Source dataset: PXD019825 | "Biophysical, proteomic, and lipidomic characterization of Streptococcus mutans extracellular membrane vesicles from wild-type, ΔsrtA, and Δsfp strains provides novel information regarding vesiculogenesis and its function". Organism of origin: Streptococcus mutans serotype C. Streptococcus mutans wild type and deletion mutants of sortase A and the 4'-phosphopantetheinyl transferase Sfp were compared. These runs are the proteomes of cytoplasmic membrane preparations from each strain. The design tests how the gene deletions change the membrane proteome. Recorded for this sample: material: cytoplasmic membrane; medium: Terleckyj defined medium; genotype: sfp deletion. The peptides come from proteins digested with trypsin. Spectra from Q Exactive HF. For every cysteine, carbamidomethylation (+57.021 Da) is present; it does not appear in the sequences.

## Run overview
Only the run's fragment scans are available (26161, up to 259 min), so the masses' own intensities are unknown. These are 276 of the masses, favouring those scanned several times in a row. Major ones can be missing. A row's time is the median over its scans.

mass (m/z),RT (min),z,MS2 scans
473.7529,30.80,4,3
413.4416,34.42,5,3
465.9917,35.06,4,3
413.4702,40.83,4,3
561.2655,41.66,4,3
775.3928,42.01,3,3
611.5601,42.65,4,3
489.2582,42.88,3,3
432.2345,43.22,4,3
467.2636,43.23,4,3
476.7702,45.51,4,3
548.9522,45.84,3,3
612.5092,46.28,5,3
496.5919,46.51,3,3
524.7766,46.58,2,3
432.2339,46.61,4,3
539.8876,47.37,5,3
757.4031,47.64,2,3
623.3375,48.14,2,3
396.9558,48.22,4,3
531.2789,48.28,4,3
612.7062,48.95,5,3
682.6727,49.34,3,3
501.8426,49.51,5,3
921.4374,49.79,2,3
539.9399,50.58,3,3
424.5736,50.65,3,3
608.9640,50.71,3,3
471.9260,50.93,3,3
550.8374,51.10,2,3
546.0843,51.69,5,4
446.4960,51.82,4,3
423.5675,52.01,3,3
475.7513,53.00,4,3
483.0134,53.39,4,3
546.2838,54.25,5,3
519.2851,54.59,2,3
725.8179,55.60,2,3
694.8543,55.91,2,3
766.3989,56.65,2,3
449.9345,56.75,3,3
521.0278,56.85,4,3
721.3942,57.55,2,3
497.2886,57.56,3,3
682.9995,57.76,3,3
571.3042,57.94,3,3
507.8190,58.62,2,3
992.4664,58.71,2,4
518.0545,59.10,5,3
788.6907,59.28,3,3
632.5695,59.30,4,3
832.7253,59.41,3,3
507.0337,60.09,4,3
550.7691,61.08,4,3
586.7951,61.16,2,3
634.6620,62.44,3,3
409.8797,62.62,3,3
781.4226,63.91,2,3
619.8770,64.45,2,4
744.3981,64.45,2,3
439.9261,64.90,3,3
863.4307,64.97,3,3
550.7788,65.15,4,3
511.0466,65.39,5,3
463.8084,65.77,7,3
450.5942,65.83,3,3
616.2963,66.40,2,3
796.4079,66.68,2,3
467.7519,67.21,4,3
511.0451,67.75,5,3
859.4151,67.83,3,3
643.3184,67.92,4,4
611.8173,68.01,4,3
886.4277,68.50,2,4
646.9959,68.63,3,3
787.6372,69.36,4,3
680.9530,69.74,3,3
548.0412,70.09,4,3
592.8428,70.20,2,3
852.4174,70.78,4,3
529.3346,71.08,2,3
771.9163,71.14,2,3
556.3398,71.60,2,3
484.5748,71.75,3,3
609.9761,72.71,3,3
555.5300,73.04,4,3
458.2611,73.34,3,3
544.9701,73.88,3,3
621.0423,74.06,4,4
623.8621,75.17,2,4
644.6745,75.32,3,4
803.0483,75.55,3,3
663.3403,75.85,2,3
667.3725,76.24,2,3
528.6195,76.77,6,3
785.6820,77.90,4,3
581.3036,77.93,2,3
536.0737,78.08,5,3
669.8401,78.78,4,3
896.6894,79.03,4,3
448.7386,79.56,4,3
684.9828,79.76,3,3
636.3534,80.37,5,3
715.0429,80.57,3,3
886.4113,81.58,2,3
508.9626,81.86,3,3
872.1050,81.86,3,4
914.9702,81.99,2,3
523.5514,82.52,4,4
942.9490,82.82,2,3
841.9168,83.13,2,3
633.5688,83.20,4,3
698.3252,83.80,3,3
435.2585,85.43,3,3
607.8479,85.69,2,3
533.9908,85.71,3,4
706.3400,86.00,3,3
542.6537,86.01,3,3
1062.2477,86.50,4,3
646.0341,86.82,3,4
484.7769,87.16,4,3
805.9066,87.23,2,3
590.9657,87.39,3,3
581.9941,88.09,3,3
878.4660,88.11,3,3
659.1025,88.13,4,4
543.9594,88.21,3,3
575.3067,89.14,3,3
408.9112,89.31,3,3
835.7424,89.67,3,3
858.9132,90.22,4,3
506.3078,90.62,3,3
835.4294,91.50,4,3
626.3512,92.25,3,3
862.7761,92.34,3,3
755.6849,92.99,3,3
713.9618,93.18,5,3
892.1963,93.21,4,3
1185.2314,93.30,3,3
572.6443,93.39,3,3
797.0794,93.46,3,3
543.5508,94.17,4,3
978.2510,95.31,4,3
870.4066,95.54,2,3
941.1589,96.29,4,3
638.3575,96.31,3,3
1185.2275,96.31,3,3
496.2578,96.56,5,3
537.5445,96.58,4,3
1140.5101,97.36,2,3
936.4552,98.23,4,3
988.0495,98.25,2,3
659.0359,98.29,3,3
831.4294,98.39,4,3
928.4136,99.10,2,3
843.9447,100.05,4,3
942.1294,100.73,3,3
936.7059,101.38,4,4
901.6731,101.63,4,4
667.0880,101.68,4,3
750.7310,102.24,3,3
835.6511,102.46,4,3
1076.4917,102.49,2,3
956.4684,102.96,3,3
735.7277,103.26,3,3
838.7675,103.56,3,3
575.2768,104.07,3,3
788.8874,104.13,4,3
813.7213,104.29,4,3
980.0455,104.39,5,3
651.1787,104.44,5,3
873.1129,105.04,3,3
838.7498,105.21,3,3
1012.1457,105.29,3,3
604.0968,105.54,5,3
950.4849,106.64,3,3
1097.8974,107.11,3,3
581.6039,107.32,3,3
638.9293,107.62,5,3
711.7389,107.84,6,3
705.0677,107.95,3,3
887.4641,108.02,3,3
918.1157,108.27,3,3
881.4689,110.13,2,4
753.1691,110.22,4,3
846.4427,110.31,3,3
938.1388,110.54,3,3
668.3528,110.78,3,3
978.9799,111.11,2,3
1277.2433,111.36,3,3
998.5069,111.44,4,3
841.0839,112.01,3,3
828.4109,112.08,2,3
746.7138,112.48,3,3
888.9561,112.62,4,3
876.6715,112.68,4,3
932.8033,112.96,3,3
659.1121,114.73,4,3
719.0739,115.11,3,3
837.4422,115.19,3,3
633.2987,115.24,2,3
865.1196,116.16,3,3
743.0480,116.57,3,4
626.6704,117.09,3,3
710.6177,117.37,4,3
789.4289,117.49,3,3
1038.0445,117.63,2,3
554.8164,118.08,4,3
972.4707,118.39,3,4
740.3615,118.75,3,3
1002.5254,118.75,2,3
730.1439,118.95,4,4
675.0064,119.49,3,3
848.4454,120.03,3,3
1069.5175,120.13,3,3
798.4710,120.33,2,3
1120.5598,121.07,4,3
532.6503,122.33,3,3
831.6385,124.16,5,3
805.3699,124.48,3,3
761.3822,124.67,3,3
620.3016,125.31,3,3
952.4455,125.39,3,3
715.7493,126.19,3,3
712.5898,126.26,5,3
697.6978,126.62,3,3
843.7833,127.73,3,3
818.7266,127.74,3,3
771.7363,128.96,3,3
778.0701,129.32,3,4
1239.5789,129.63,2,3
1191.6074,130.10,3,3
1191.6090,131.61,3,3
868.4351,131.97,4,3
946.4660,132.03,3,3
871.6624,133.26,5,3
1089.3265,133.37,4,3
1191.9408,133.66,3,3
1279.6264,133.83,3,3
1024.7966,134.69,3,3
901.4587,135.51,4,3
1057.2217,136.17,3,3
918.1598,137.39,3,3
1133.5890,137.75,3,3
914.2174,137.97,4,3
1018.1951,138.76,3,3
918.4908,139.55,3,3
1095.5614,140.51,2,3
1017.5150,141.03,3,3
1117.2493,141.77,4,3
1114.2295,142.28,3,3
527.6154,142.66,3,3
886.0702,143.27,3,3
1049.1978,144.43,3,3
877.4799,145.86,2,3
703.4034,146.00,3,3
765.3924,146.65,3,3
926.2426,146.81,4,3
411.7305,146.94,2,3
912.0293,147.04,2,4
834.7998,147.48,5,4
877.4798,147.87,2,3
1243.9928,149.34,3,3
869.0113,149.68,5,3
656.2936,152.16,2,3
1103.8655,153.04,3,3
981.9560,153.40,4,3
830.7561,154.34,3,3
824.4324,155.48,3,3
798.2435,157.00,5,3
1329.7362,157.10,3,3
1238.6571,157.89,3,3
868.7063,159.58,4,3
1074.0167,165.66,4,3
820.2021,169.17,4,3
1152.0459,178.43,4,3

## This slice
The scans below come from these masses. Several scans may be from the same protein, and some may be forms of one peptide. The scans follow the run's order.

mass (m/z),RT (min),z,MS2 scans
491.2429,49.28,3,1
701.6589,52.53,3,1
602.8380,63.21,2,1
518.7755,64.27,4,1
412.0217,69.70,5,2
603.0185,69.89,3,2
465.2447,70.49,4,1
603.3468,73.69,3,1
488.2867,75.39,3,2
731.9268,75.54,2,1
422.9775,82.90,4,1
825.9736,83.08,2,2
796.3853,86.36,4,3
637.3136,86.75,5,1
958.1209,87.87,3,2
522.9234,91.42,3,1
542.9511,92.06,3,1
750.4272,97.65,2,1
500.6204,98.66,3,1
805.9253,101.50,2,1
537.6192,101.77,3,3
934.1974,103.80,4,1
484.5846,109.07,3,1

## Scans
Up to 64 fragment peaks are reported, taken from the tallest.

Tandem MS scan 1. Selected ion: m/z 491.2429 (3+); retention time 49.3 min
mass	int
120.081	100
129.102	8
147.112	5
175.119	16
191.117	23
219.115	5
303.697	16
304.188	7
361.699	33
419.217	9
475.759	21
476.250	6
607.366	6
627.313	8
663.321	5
Candidates, best first:
1) FATSDLN(deam)DLYRR, high, 98%
From: DNA-directed RNA polymerase subunit beta' (rpoC, Q8DS47)
Peak labels:
ion	m/z
F immonium	120.081
y1	175.119
a2	191.117
b2	219.115
y4++	304.188
y5++	361.699
y6++	419.217
y7++	475.759
y4	607.366
y10++	627.313

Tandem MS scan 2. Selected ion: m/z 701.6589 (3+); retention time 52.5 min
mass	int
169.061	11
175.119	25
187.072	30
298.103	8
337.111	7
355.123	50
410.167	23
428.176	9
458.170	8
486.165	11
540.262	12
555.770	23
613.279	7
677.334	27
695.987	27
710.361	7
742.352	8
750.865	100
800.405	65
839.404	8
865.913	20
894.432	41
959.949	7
Candidates, best first:
1) EGEGMVFKDRDEAVMAYR, high, 99%
From: DNA-directed RNA polymerase subunit beta' (rpoC, Q8DS47)
Peak labels:
ion	m/z
b2-H2O	169.061
y1	175.119
b2	187.072
b3-H2O	298.103
b4-H2O	355.123
b5-H2O	486.165
y4	540.262
y9++	555.770
y10++	613.279
y11++	677.334
precursor-NH3+++	695.987
y6	710.361
y12-NH3++	742.352
y12++	750.865
y13++	800.405
y7	839.404
y14++	865.913
y15++	894.432

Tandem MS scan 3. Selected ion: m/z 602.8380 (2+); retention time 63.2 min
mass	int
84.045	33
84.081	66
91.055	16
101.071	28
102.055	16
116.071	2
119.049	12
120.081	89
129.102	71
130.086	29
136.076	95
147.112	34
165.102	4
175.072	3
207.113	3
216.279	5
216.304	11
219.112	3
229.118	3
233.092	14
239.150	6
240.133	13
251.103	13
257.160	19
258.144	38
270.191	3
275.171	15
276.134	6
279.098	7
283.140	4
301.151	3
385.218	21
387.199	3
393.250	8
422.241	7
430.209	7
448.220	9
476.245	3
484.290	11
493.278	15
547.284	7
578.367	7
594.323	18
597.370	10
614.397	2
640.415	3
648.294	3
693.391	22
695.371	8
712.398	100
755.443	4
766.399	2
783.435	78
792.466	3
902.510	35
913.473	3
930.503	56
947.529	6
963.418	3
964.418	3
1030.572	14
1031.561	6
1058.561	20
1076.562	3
Candidates, best first:
1) RLDVLDAFQK, high, 99%
From: DNA-directed RNA polymerase subunit beta' (rpoC, Q8DS47)
Peak labels:
ion	m/z
Q-NH3 immonium	84.045
K-NH3 immonium	84.081
Q immonium	101.071
F immonium	120.081
y1-H2O	129.102
y1-NH3	130.086
y1	147.112
int. AF	219.112
int. LD	229.118
y2-H2O	257.160
y2-NH3	258.144
b2	270.191
y2	275.171
int. FQ	276.134
b3	385.218
y3	422.241
y4-NH3	476.245
b4	484.290
y4	493.278
precursor-NH3++	594.323
b5	597.370
b6-NH3	695.371
b6	712.398
a7	755.443
b7	783.435
a8	902.510
b8-NH3	913.473
b8	930.503
a9	1030.572
b9	1058.561

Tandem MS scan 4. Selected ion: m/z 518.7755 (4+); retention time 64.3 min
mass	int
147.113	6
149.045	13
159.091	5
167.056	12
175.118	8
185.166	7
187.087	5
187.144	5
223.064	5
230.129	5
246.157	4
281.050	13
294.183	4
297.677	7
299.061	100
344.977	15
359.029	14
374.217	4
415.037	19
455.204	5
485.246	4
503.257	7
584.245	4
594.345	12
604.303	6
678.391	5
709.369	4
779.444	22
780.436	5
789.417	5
Candidates, best first:
1) M(ox)GHIELKAPVSHIWYFK, fairly high, 90%
From: DNA-directed RNA polymerase subunit beta' (rpoC, Q8DS47)
Peak labels:
ion	m/z
y1	147.113
W immonium	159.091
y2	294.183
b4	455.204
b5	584.245

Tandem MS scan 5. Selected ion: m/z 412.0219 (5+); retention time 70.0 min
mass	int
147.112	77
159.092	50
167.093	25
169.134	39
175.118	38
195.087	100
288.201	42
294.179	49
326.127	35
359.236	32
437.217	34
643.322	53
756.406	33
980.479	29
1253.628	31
Candidates, best first:
1) MGHIELKAPVSHIWYFK, fairly high, 90%
From: DNA-directed RNA polymerase subunit beta' (rpoC, Q8DS47)
Peak labels:
ion	m/z
y1	147.112
W immonium	159.092
int. GH-CO	167.093
int. GH	195.087
y2	294.179
b3	326.127
y4	643.322
y5	756.406

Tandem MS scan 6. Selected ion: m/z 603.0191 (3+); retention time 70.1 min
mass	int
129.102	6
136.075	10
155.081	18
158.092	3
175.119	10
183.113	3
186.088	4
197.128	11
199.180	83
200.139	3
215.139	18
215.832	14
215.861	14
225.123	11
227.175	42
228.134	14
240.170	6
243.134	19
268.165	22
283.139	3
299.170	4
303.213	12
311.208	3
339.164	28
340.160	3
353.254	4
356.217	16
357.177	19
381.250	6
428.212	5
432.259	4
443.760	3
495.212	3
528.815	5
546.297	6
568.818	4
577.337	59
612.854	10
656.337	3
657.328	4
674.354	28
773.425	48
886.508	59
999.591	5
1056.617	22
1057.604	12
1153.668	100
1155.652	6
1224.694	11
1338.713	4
Candidates, best first:
1) LLELNAPGIIVQNEKR, high, 99%
From: DNA-directed RNA polymerase subunit beta' (rpoC, Q8DS47)
Peak labels:
ion	m/z
int. PG	155.081
y1-NH3	158.092
y1	175.119
int. NA	186.088
a2	199.180
int. LN-CO	200.139
int. LE-CO	215.139
int. LE-H2O	225.123
b2	227.175
int. LN	228.134
int. LE	243.134
int. PGI	268.165
int. NAP	283.139
int. LNA	299.170
y2	303.213
int. ELN-H2O	339.164
int. NAPG	340.160
b3	356.217
int. ELN	357.177
int. PGII	381.250
int. ELNA	428.212
y3	432.259
y7++	443.760
y9++	528.815
y4	546.297
y10-NH3++	568.818
y10++	577.337
y11++	612.854
y5-NH3	657.328
y5	674.354
y6	773.425
y7	886.508
y8	999.591
y9	1056.617
y10	1153.668
y11	1224.694

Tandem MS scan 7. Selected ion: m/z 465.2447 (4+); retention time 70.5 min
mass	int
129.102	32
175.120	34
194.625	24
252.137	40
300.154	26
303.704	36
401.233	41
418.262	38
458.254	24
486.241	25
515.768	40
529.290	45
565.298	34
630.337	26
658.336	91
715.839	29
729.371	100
Candidates, best first:
1) RMLQEAVDALIDN(deam)GRR, high, 98%
From: DNA-directed RNA polymerase subunit beta' (rpoC, Q8DS47)
Peak labels:
ion	m/z
y1	175.120
y3++	194.625
y4++	252.137
int. EAV	300.154
b3	401.233
y8++	458.254
y4-NH3	486.241
y9++	515.768
b4	529.290
y10++	565.298
a5	630.337
b5	658.336
b6	729.371

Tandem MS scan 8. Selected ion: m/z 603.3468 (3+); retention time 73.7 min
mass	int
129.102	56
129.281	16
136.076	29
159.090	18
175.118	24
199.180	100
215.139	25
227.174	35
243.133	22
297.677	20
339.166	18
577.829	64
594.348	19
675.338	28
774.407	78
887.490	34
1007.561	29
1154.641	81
Against scan 6, this peptide measures about 0.98 Da heavier. Shared peaks include scan 6's b2 and y1. Shifted by that mass, divided by the ion's charge: that scan's y5 to 675.338, y6 to 774.407, y7 to 887.490, y10 to 1154.641, y10++ to 577.829.
Candidates, best first:
1) LLELNAPGIIVQN(deam)EKR, low, 60%
2) LLELNAPGIIVQ(deam)NEKR, very low, 30%
The peaks do not settle the modification site.
From: DNA-directed RNA polymerase subunit beta' (rpoC, Q8DS47)
Peak labels (best match):
ion	m/z
y1	175.118
a2	199.180
int. LE-CO	215.139
b2	227.174
int. LE	243.133
y10++	577.829
y5	675.338
y6	774.407
y7	887.490
y10	1154.641

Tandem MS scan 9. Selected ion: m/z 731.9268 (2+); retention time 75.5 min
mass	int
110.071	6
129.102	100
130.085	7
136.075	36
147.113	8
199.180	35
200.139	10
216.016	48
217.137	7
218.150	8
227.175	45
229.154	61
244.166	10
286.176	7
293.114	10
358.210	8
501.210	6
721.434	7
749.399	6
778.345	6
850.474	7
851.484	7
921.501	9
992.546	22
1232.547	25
Candidates, best first:
1) LLMLAAEHILNPK, high, 99%
From: DNA-directed RNA polymerase subunit beta' (rpoC, Q8DS47)
Peak labels:
ion	m/z
H immonium	110.071
y1-H2O	129.102
y1-NH3	130.085
y1	147.113
a2	199.180
b2	227.175
y2	244.166
b3	358.210
y6	721.434
y7	850.474
y8	921.501
b9	992.546

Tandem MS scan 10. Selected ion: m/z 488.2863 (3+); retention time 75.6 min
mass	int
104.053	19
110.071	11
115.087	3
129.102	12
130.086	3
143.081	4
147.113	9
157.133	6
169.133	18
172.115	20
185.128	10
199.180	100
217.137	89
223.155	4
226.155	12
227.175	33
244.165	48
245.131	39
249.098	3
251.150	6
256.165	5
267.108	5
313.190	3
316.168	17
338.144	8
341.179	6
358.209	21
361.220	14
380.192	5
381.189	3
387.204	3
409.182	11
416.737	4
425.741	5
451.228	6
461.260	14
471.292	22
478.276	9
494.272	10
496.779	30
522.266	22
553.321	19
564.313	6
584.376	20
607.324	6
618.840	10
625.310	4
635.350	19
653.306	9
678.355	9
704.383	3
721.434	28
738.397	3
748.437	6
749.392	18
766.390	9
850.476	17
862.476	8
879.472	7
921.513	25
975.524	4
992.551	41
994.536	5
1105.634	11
Same neutral mass as scan 9, at another charge and at about the same time. Shared peaks include scan 9's b2, b9, y1, y2, y6, y7 and y8.
Candidates, best first:
1) LLMLAAEHILNPK, high, 99%
From: DNA-directed RNA polymerase subunit beta' (rpoC, Q8DS47)
Peak labels:
ion	m/z
M immonium	104.053
H immonium	110.071
int. AA-CO	115.087
y1-H2O	129.102
y1-NH3	130.086
int. AA	143.081
y1	147.113
int. LA-CO	157.133
int. LA	185.128
a2	199.180
int. LM-CO	217.137
int. HI-CO	223.155
y2-H2O	226.155
b2	227.175
y2	244.165
int. LM	245.131
int. EH-H2O	249.098
int. HI	251.150
int. LAA	256.165
int. EH	267.108
int. MLA	316.168
int. AEH	338.144
y3-NH3	341.179
y6++	361.220
int. EHI	380.192
int. MLAA	387.204
int. AAEH	409.182
y7-H2O++	416.737
y7++	425.741
int. AEHI	451.228
y8++	461.260
int. HILN	478.276
b9++	496.779
b10++	553.321
y5	584.376
y11++	618.840
y6	721.434
y7	850.476
b8	879.472
y8	921.513
y9-NH3	975.524
b9	992.551
b10	1105.634

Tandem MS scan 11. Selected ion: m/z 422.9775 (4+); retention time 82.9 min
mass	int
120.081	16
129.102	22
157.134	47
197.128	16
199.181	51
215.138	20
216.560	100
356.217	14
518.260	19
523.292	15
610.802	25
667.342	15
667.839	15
Candidates, best first:
1) LLELNAPGIIVQNEK with a calcium ion in place of two protons (+37.947 Da) (unlocalised), low, 40%
From: DNA-directed RNA polymerase subunit beta' (rpoC, Q8DS47), if the peptide is right
Peak labels:
ion	m/z
y1-H2O	129.102
a2	199.181
b3	356.217
y9++	518.260
y11++	610.802
y12++	667.342
y12++ 13C	667.839

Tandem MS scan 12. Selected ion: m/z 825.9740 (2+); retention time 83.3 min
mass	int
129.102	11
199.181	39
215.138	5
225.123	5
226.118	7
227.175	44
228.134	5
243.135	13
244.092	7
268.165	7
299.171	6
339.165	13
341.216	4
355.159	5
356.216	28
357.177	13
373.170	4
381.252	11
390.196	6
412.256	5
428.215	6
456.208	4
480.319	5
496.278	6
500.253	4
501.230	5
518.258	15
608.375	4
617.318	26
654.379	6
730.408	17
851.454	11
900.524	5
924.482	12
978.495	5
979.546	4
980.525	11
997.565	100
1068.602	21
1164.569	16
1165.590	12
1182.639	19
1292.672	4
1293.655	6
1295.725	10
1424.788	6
Against scan 6, the neutral mass is about 156.10 Da lighter. The peaks in common include that scan's b2 and b3. Moved by the same mass: scan 6's y4 to 390.196 (y3 here), y5 to 518.258 (y4 here), y6 to 617.318 (y5 here), y7 to 730.408 (y6 here), y9 to 900.524 (y8 here).
Candidates, best first:
1) LLELNAPGIIVQNEK, high, 99%
From: DNA-directed RNA polymerase subunit beta' (rpoC, Q8DS47)
Peak labels:
ion	m/z
y1-H2O	129.102
a2	199.181
int. LE-CO	215.138
int. LE-H2O	225.123
int. APG	226.118
b2	227.175
int. LN	228.134
int. LE	243.135
int. NE	244.092
int. PGI	268.165
int. LNA	299.171
int. ELN-H2O	339.165
int. IVQ	341.216
b3	356.216
int. ELN	357.177
y3-NH3	373.170
y3	390.196
int. ELNA	428.215
int. PGIIV	480.319
y4-H2O	500.253
y4-NH3	501.230
y4	518.258
int. PGIIVQ	608.375
y5	617.318
b6	654.379
y6	730.408
y8	900.524
y9-H2O	979.546
y9-NH3	980.525
y9	997.565
y10	1068.602
y11	1182.639
y12	1295.725
y13	1424.788

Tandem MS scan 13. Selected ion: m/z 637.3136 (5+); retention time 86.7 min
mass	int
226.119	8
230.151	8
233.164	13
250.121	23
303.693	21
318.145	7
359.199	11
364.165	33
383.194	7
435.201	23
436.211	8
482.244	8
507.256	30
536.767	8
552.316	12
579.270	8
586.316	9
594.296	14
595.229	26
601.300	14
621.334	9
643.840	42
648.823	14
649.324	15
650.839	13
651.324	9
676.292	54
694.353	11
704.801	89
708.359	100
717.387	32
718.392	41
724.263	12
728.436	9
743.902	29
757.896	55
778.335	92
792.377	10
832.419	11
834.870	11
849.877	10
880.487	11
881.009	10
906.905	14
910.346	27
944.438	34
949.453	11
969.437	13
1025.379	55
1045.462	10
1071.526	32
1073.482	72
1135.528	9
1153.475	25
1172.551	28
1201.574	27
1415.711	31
Candidates, best first:
1) TLKPEREGLFDEVIFGPTKDWECACGK, high, 99%
From: DNA-directed RNA polymerase subunit beta' (rpoC, Q8DS47)
Peak labels:
ion	m/z
int. TK	230.151
y3	364.165
y4	435.201
y5	595.229
b11++	643.840
y11++	676.292
y12++	704.801
b12++	708.359
b13++	757.896
y13++	778.335
y14++	834.870
y7	910.346
y8	1025.379
y9	1153.475
b12	1415.711

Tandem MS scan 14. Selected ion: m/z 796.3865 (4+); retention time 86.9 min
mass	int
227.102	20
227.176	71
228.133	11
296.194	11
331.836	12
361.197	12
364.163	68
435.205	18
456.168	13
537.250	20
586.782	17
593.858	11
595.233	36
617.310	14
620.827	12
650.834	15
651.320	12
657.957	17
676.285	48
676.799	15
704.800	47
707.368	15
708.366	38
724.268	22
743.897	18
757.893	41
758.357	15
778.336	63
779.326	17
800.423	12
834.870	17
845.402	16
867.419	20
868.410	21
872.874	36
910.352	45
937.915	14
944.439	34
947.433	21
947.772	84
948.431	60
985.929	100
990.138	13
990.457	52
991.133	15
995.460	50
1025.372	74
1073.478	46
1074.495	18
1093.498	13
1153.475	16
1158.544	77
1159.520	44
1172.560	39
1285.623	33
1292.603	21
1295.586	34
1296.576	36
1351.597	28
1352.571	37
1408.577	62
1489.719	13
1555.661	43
The same neutral mass as scan 13, in a different charge state and at about the same time. Recurring here: scan 13's y5, y7, y8, y9, y11++, y12++, y13++ and y14++.
Candidates, best first:
1) TLKPEREGLFDEVIFGPTKDWECACGK, high, 99%
From: DNA-directed RNA polymerase subunit beta' (rpoC, Q8DS47)
Peak labels:
ion	m/z
y3	364.163
y4	435.205
y5	595.233
y11++	676.285
y12++	704.800
b12++	708.366
y6	724.268
b13++	757.893
y13++	778.336
y14++	834.870
y7	910.352
y24+++	947.433
y25+++	990.138
y8	1025.372
y9	1153.475
y11	1351.597
y12	1408.577
y13	1555.661

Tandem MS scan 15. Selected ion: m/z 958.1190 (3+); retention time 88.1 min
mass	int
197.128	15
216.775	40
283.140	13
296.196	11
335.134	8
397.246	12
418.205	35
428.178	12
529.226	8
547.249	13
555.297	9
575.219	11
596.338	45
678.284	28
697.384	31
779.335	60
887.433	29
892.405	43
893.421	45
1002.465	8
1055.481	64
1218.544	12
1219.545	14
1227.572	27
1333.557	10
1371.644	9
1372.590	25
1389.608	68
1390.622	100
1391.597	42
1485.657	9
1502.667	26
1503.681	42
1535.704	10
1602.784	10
Candidates, best first:
1) DGKPVVTPSQDM(ox)VLGNYYLTMEGADR, fairly high, 90%
From: DNA-directed RNA polymerase subunit beta' (rpoC, Q8DS47)
Peak labels:
ion	m/z
int. PV	197.128
b3-H2O	283.140
int. PVV	296.196
int. GNY	335.134
int. PVVT	397.246
y4	418.205
int. PSQD	428.178
y5	547.249
b6	596.338
y6	678.284
b7	697.384
y7	779.335
y8	892.405
y9	1055.481
y10	1218.544
b22-NH3++	1219.545
y12-NH3	1372.590
y12	1389.608
y12 13C	1390.622
y13-NH3	1485.657
y13	1502.667
y13 13C	1503.681

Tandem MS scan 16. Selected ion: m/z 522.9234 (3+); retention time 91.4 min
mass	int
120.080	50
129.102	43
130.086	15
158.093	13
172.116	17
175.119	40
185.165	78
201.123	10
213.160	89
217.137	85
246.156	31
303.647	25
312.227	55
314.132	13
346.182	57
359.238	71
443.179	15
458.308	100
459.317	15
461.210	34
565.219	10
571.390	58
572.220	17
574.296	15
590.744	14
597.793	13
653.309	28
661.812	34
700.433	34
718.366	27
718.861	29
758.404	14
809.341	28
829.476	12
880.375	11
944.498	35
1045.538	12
Candidates, best first:
1) MLQEAVDALIDNGR + a sodium ion in place of a proton (+21.982 Da) (site open), fairly high, 90%
From: DNA-directed RNA polymerase subunit beta' (rpoC, Q8DS47)
Peak labels:
ion	m/z
y1-NH3	158.093
y1	175.119
a2	217.137
y3	346.182
y4	461.210
y5	574.296
y11++	597.793
y12-NH3++	653.309
y12++	661.812
y13++	718.366
y7	758.404
b7	809.341
b8	880.375

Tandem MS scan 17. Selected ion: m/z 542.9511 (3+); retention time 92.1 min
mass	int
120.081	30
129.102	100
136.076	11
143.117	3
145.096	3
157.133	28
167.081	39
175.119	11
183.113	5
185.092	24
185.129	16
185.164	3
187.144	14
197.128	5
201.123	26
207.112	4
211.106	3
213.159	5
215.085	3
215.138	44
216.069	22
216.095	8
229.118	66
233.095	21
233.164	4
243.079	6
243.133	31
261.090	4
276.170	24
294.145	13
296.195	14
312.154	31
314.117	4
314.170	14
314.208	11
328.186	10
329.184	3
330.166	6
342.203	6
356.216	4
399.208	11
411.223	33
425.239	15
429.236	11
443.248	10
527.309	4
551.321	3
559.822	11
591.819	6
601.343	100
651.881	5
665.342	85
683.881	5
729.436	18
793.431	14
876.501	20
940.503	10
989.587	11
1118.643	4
Candidates, best first:
1) EMAIELFKPFVM(ox)R, high, 99%
From: DNA-directed RNA polymerase subunit beta' (rpoC, Q8DS47)
Peak labels:
ion	m/z
F immonium	120.081
y1	175.119
a2	233.095
b2-H2O	243.079
b2	261.090
b3-H2O	314.117
y9-CH4SO++	559.822
y9++	591.819
y5-CH4SO	601.343
y11-CH4SO++	651.881
y5	665.342
y11++	683.881
y6-CH4SO	729.436
y6	793.431
y7	940.503
y8-CH4SO	989.587

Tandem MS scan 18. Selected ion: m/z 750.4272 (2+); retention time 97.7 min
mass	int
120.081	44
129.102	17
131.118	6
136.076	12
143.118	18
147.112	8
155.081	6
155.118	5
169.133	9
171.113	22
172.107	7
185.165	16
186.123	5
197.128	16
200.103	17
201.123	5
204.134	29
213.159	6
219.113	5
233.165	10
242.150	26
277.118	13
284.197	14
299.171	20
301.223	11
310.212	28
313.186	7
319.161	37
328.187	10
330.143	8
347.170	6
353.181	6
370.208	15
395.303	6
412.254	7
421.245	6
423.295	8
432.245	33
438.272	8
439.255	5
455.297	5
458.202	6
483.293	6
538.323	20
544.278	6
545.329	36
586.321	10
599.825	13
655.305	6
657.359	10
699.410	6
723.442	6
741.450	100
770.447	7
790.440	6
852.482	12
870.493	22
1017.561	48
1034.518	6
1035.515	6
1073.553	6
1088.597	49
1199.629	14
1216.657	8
Candidates, best first:
1) LGIQAFEPVLIDGK, high, 99%
From: DNA-directed RNA polymerase subunit beta' (rpoC, Q8DS47)
Peak labels:
ion	m/z
F immonium	120.081
y1-H2O	129.102
a2	143.118
y1	147.112
int. PV-CO	169.133
b2	171.113
int. QA-CO	172.107
int. VL-CO	185.165
y2-H2O	186.123
int. PV	197.128
int. QA	200.103
y2	204.134
int. VL	213.159
int. AF	219.113
int. IQ	242.150
int. FE	277.118
b3	284.197
int. GIQ	299.171
int. PVL	310.212
int. IQA	313.186
y3	319.161
int. QAF	347.170
int. GIQA	370.208
b4	412.254
int. PVLI	423.295
y4	432.245
int. EPVL	439.255
a5	455.297
b5	483.293
int. PVLID	538.323
y5	545.329
y11-H2O++	599.825
y7-H2O	723.442
y7	741.450
y8-H2O	852.482
y8	870.493
y9	1017.561
y10	1088.597
y11-NH3	1199.629
y11	1216.657

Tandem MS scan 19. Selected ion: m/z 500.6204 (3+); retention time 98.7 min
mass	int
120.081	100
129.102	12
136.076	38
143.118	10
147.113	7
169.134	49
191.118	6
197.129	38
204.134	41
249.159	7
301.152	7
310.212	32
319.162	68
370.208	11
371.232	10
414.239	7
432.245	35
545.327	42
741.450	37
The same neutral mass as scan 18, at another charge. Recurring here: scan 18's y1, y2, y3, y4, y5 and y7.
Candidates, best first:
1) LGIQAFEPVLIDGK, fairly high, 90%
From: DNA-directed RNA polymerase subunit beta' (rpoC, Q8DS47)
Peak labels:
ion	m/z
F immonium	120.081
y1-H2O	129.102
a2	143.118
y1	147.113
int. PV-CO	169.134
int. PV	197.129
y2	204.134
y3-H2O	301.152
int. PVL	310.212
y3	319.162
int. GIQA	370.208
y7++	371.232
y4-H2O	414.239
y4	432.245
y5	545.327
y7	741.450

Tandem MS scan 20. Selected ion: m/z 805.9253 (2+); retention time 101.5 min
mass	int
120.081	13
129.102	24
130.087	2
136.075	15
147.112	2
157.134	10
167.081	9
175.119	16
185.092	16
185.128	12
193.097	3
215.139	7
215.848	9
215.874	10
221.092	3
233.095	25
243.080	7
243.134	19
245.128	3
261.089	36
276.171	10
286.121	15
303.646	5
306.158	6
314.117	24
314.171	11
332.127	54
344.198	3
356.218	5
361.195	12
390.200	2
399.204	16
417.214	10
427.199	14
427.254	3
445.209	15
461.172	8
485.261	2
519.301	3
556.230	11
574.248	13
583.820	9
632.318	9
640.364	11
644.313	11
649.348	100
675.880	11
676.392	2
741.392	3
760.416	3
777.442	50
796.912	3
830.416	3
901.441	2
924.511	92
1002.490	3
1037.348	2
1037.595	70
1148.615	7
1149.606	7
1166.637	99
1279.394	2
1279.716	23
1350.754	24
Relative to scan 17, the neutral mass is about 16.00 Da lighter. Recurring here: scan 17's b2 and y1. Moved by the same mass, divided by the ion's charge: that scan's y5 to 649.348, y6 to 777.442, y7 to 924.511, y9++ to 583.820, y11++ to 675.880.
Candidates, best first:
1) EMAIELFKPFVMR, high, 99%
From: DNA-directed RNA polymerase subunit beta' (rpoC, Q8DS47)
Peak labels:
ion	m/z
F immonium	120.081
int. AI-CO	157.134
y1	175.119
int. AI	185.128
int. IE-CO	215.139
a2	233.095
b2-H2O	243.080
int. IE	243.134
int. PF	245.128
b2	261.089
int. FK	276.171
y2	306.158
b3-H2O	314.117
int. AIE	314.171
b3	332.127
int. PFV	344.198
int. IEL	356.218
int. ELF	390.200
a4	417.214
b4-H2O	427.199
int. AIEL	427.254
b4	445.209
y8++	519.301
b5	574.248
y9++	583.820
y5-NH3	632.318
y10++	640.364
y5	649.348
y11++	675.880
y6-NH3	760.416
y6	777.442
precursor-H2O++	796.912
y7	924.511
y8	1037.595
y9-H2O	1148.615
y9-NH3	1149.606
y9	1166.637
y10	1279.716
y11	1350.754

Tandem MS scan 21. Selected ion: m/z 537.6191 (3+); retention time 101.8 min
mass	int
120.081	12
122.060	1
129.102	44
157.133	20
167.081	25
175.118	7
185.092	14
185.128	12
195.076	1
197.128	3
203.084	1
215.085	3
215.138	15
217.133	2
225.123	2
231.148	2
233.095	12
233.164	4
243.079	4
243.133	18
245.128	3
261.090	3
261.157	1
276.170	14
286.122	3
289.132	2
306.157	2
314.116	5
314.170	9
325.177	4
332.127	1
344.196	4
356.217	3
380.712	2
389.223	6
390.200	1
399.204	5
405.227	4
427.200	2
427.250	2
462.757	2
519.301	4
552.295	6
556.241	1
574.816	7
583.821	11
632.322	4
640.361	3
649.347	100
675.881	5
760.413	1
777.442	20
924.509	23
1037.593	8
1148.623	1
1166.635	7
The same neutral mass as scan 20, at another charge and at about the same time. Shared peaks include scan 20's y6, y7, y8, y8++, y9, y9++, y10++ and y11++.
Candidates, best first:
1) EMAIELFKPFVMR, high, 99%
From: DNA-directed RNA polymerase subunit beta' (rpoC, Q8DS47)
Peak labels:
ion	m/z
F immonium	120.081
int. AI-CO	157.133
y1	175.118
int. AI	185.128
int. MA	203.084
int. IE-CO	215.138
int. PF-CO	217.133
int. IE-H2O	225.123
a2	233.095
int. LF-CO	233.164
b2-H2O	243.079
int. IE	243.133
int. PF	245.128
b2	261.090
int. LF	261.157
int. FK	276.170
y2-NH3	289.132
y2	306.157
b3-H2O	314.116
int. AIE	314.170
y5++	325.177
b3	332.127
int. PFV	344.196
int. IEL	356.217
y6-NH3++	380.712
y6++	389.223
int. ELF	390.200
y3	405.227
b4-H2O	427.200
int. AIEL	427.250
y7++	462.757
y8++	519.301
y4	552.295
b5-H2O	556.241
y9-H2O++	574.816
y9++	583.821
y5-NH3	632.322
y10++	640.361
y5	649.347
y11++	675.881
y6-NH3	760.413
y6	777.442
y7	924.509
y8	1037.593
y9-H2O	1148.623
y9	1166.635

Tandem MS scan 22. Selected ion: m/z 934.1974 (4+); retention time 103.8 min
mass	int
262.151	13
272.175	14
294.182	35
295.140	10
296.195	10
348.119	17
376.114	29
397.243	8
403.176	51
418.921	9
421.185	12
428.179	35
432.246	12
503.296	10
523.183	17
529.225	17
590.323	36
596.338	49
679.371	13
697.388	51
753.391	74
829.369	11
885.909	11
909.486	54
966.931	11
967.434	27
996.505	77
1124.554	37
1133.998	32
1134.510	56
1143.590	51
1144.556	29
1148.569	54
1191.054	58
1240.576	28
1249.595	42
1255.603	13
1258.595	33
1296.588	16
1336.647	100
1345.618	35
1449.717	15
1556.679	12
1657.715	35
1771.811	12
Candidates, best first:
1) DGKPVVTPSQDMVLGNYYLTMEGADREGEGMVFK, low, 60%
From: DNA-directed RNA polymerase subunit beta' (rpoC, Q8DS47), if the peptide is right
Peak labels:
ion	m/z
y2	294.182
int. PVV	296.195
int. PVVT	397.243
int. PSQD	428.179
b6	596.338
b7-H2O	679.371
b7	697.388
y17++	966.931
b11	1124.554
y20++	1133.998
b12	1255.603
y23-H2O++	1296.588
b13-H2O	1336.647
b14-H2O	1449.717

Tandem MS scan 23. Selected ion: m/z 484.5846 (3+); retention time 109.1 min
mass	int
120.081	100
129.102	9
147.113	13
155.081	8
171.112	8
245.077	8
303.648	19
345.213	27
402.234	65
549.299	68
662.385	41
Candidates, best first:
1) EGLFDEVIFGPTK, fairly high, 90%
From: DNA-directed RNA polymerase subunit beta' (rpoC, Q8DS47)
Peak labels:
ion	m/z
F immonium	120.081
y1-H2O	129.102
y1	147.113
int. GP	155.081
int. GL	171.112
int. DE	245.077
y3	345.213
y4	402.234
y5	549.299
y6	662.385

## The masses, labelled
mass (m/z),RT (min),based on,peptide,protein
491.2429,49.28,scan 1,FATSDLN(deam)DLYRR,rpoC
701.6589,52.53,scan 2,EGEGMVFKDRDEAVMAYR,rpoC
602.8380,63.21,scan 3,RLDVLDAFQK,rpoC
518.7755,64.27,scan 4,M(ox)GHIELKAPVSHIWYFK,rpoC
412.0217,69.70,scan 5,MGHIELKAPVSHIWYFK,rpoC
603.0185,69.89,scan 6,LLELNAPGIIVQNEKR,rpoC
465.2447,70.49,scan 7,RMLQEAVDALIDN(deam)GRR,rpoC
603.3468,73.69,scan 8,LLELNAPGIIVQN(deam)EKR (site uncertain),rpoC
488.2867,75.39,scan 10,LLMLAAEHILNPK,rpoC
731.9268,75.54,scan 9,LLMLAAEHILNPK,rpoC
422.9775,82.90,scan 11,"LLELNAPGIIVQNEK, carrying a calcium ion in place of two protons (+37.947 Da) at an undetermined site (only a guess)","rpoC, if the peptide is right"
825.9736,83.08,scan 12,LLELNAPGIIVQNEK,rpoC
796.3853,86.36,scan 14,TLKPEREGLFDEVIFGPTKDWECACGK,rpoC
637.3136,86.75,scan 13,TLKPEREGLFDEVIFGPTKDWECACGK,rpoC
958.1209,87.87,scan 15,DGKPVVTPSQDM(ox)VLGNYYLTMEGADR,rpoC
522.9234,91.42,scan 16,"MLQEAVDALIDNGR plus a sodium ion in place of a proton (+21.982 Da), site not determined",rpoC
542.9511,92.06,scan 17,EMAIELFKPFVM(ox)R,rpoC
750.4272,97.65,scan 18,LGIQAFEPVLIDGK,rpoC
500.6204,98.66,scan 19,LGIQAFEPVLIDGK,rpoC
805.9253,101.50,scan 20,EMAIELFKPFVMR,rpoC
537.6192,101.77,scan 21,EMAIELFKPFVMR,rpoC
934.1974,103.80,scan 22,DGKPVVTPSQDMVLGNYYLTMEGADREGEGMVFK (uncertain),"rpoC, if the peptide is right"
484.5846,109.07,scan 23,EGLFDEVIFGPTK,rpoC

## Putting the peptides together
- Scans 1, 2, 3, 4, 5, 6, 7, 8, 9, 10, 12, 13, 14, 15, 16, 17, 18, 19, 20, 21 and 23: 14 peptides of DNA-directed RNA polymerase subunit beta' (rpoC, Q8DS47). These scans cover residues 38-64, 92-108, 210-219, 250-261, 272-302, 361-373, 422-435 and 472-528 of its 1209 residues. Scans 11 and 22 may belong here too.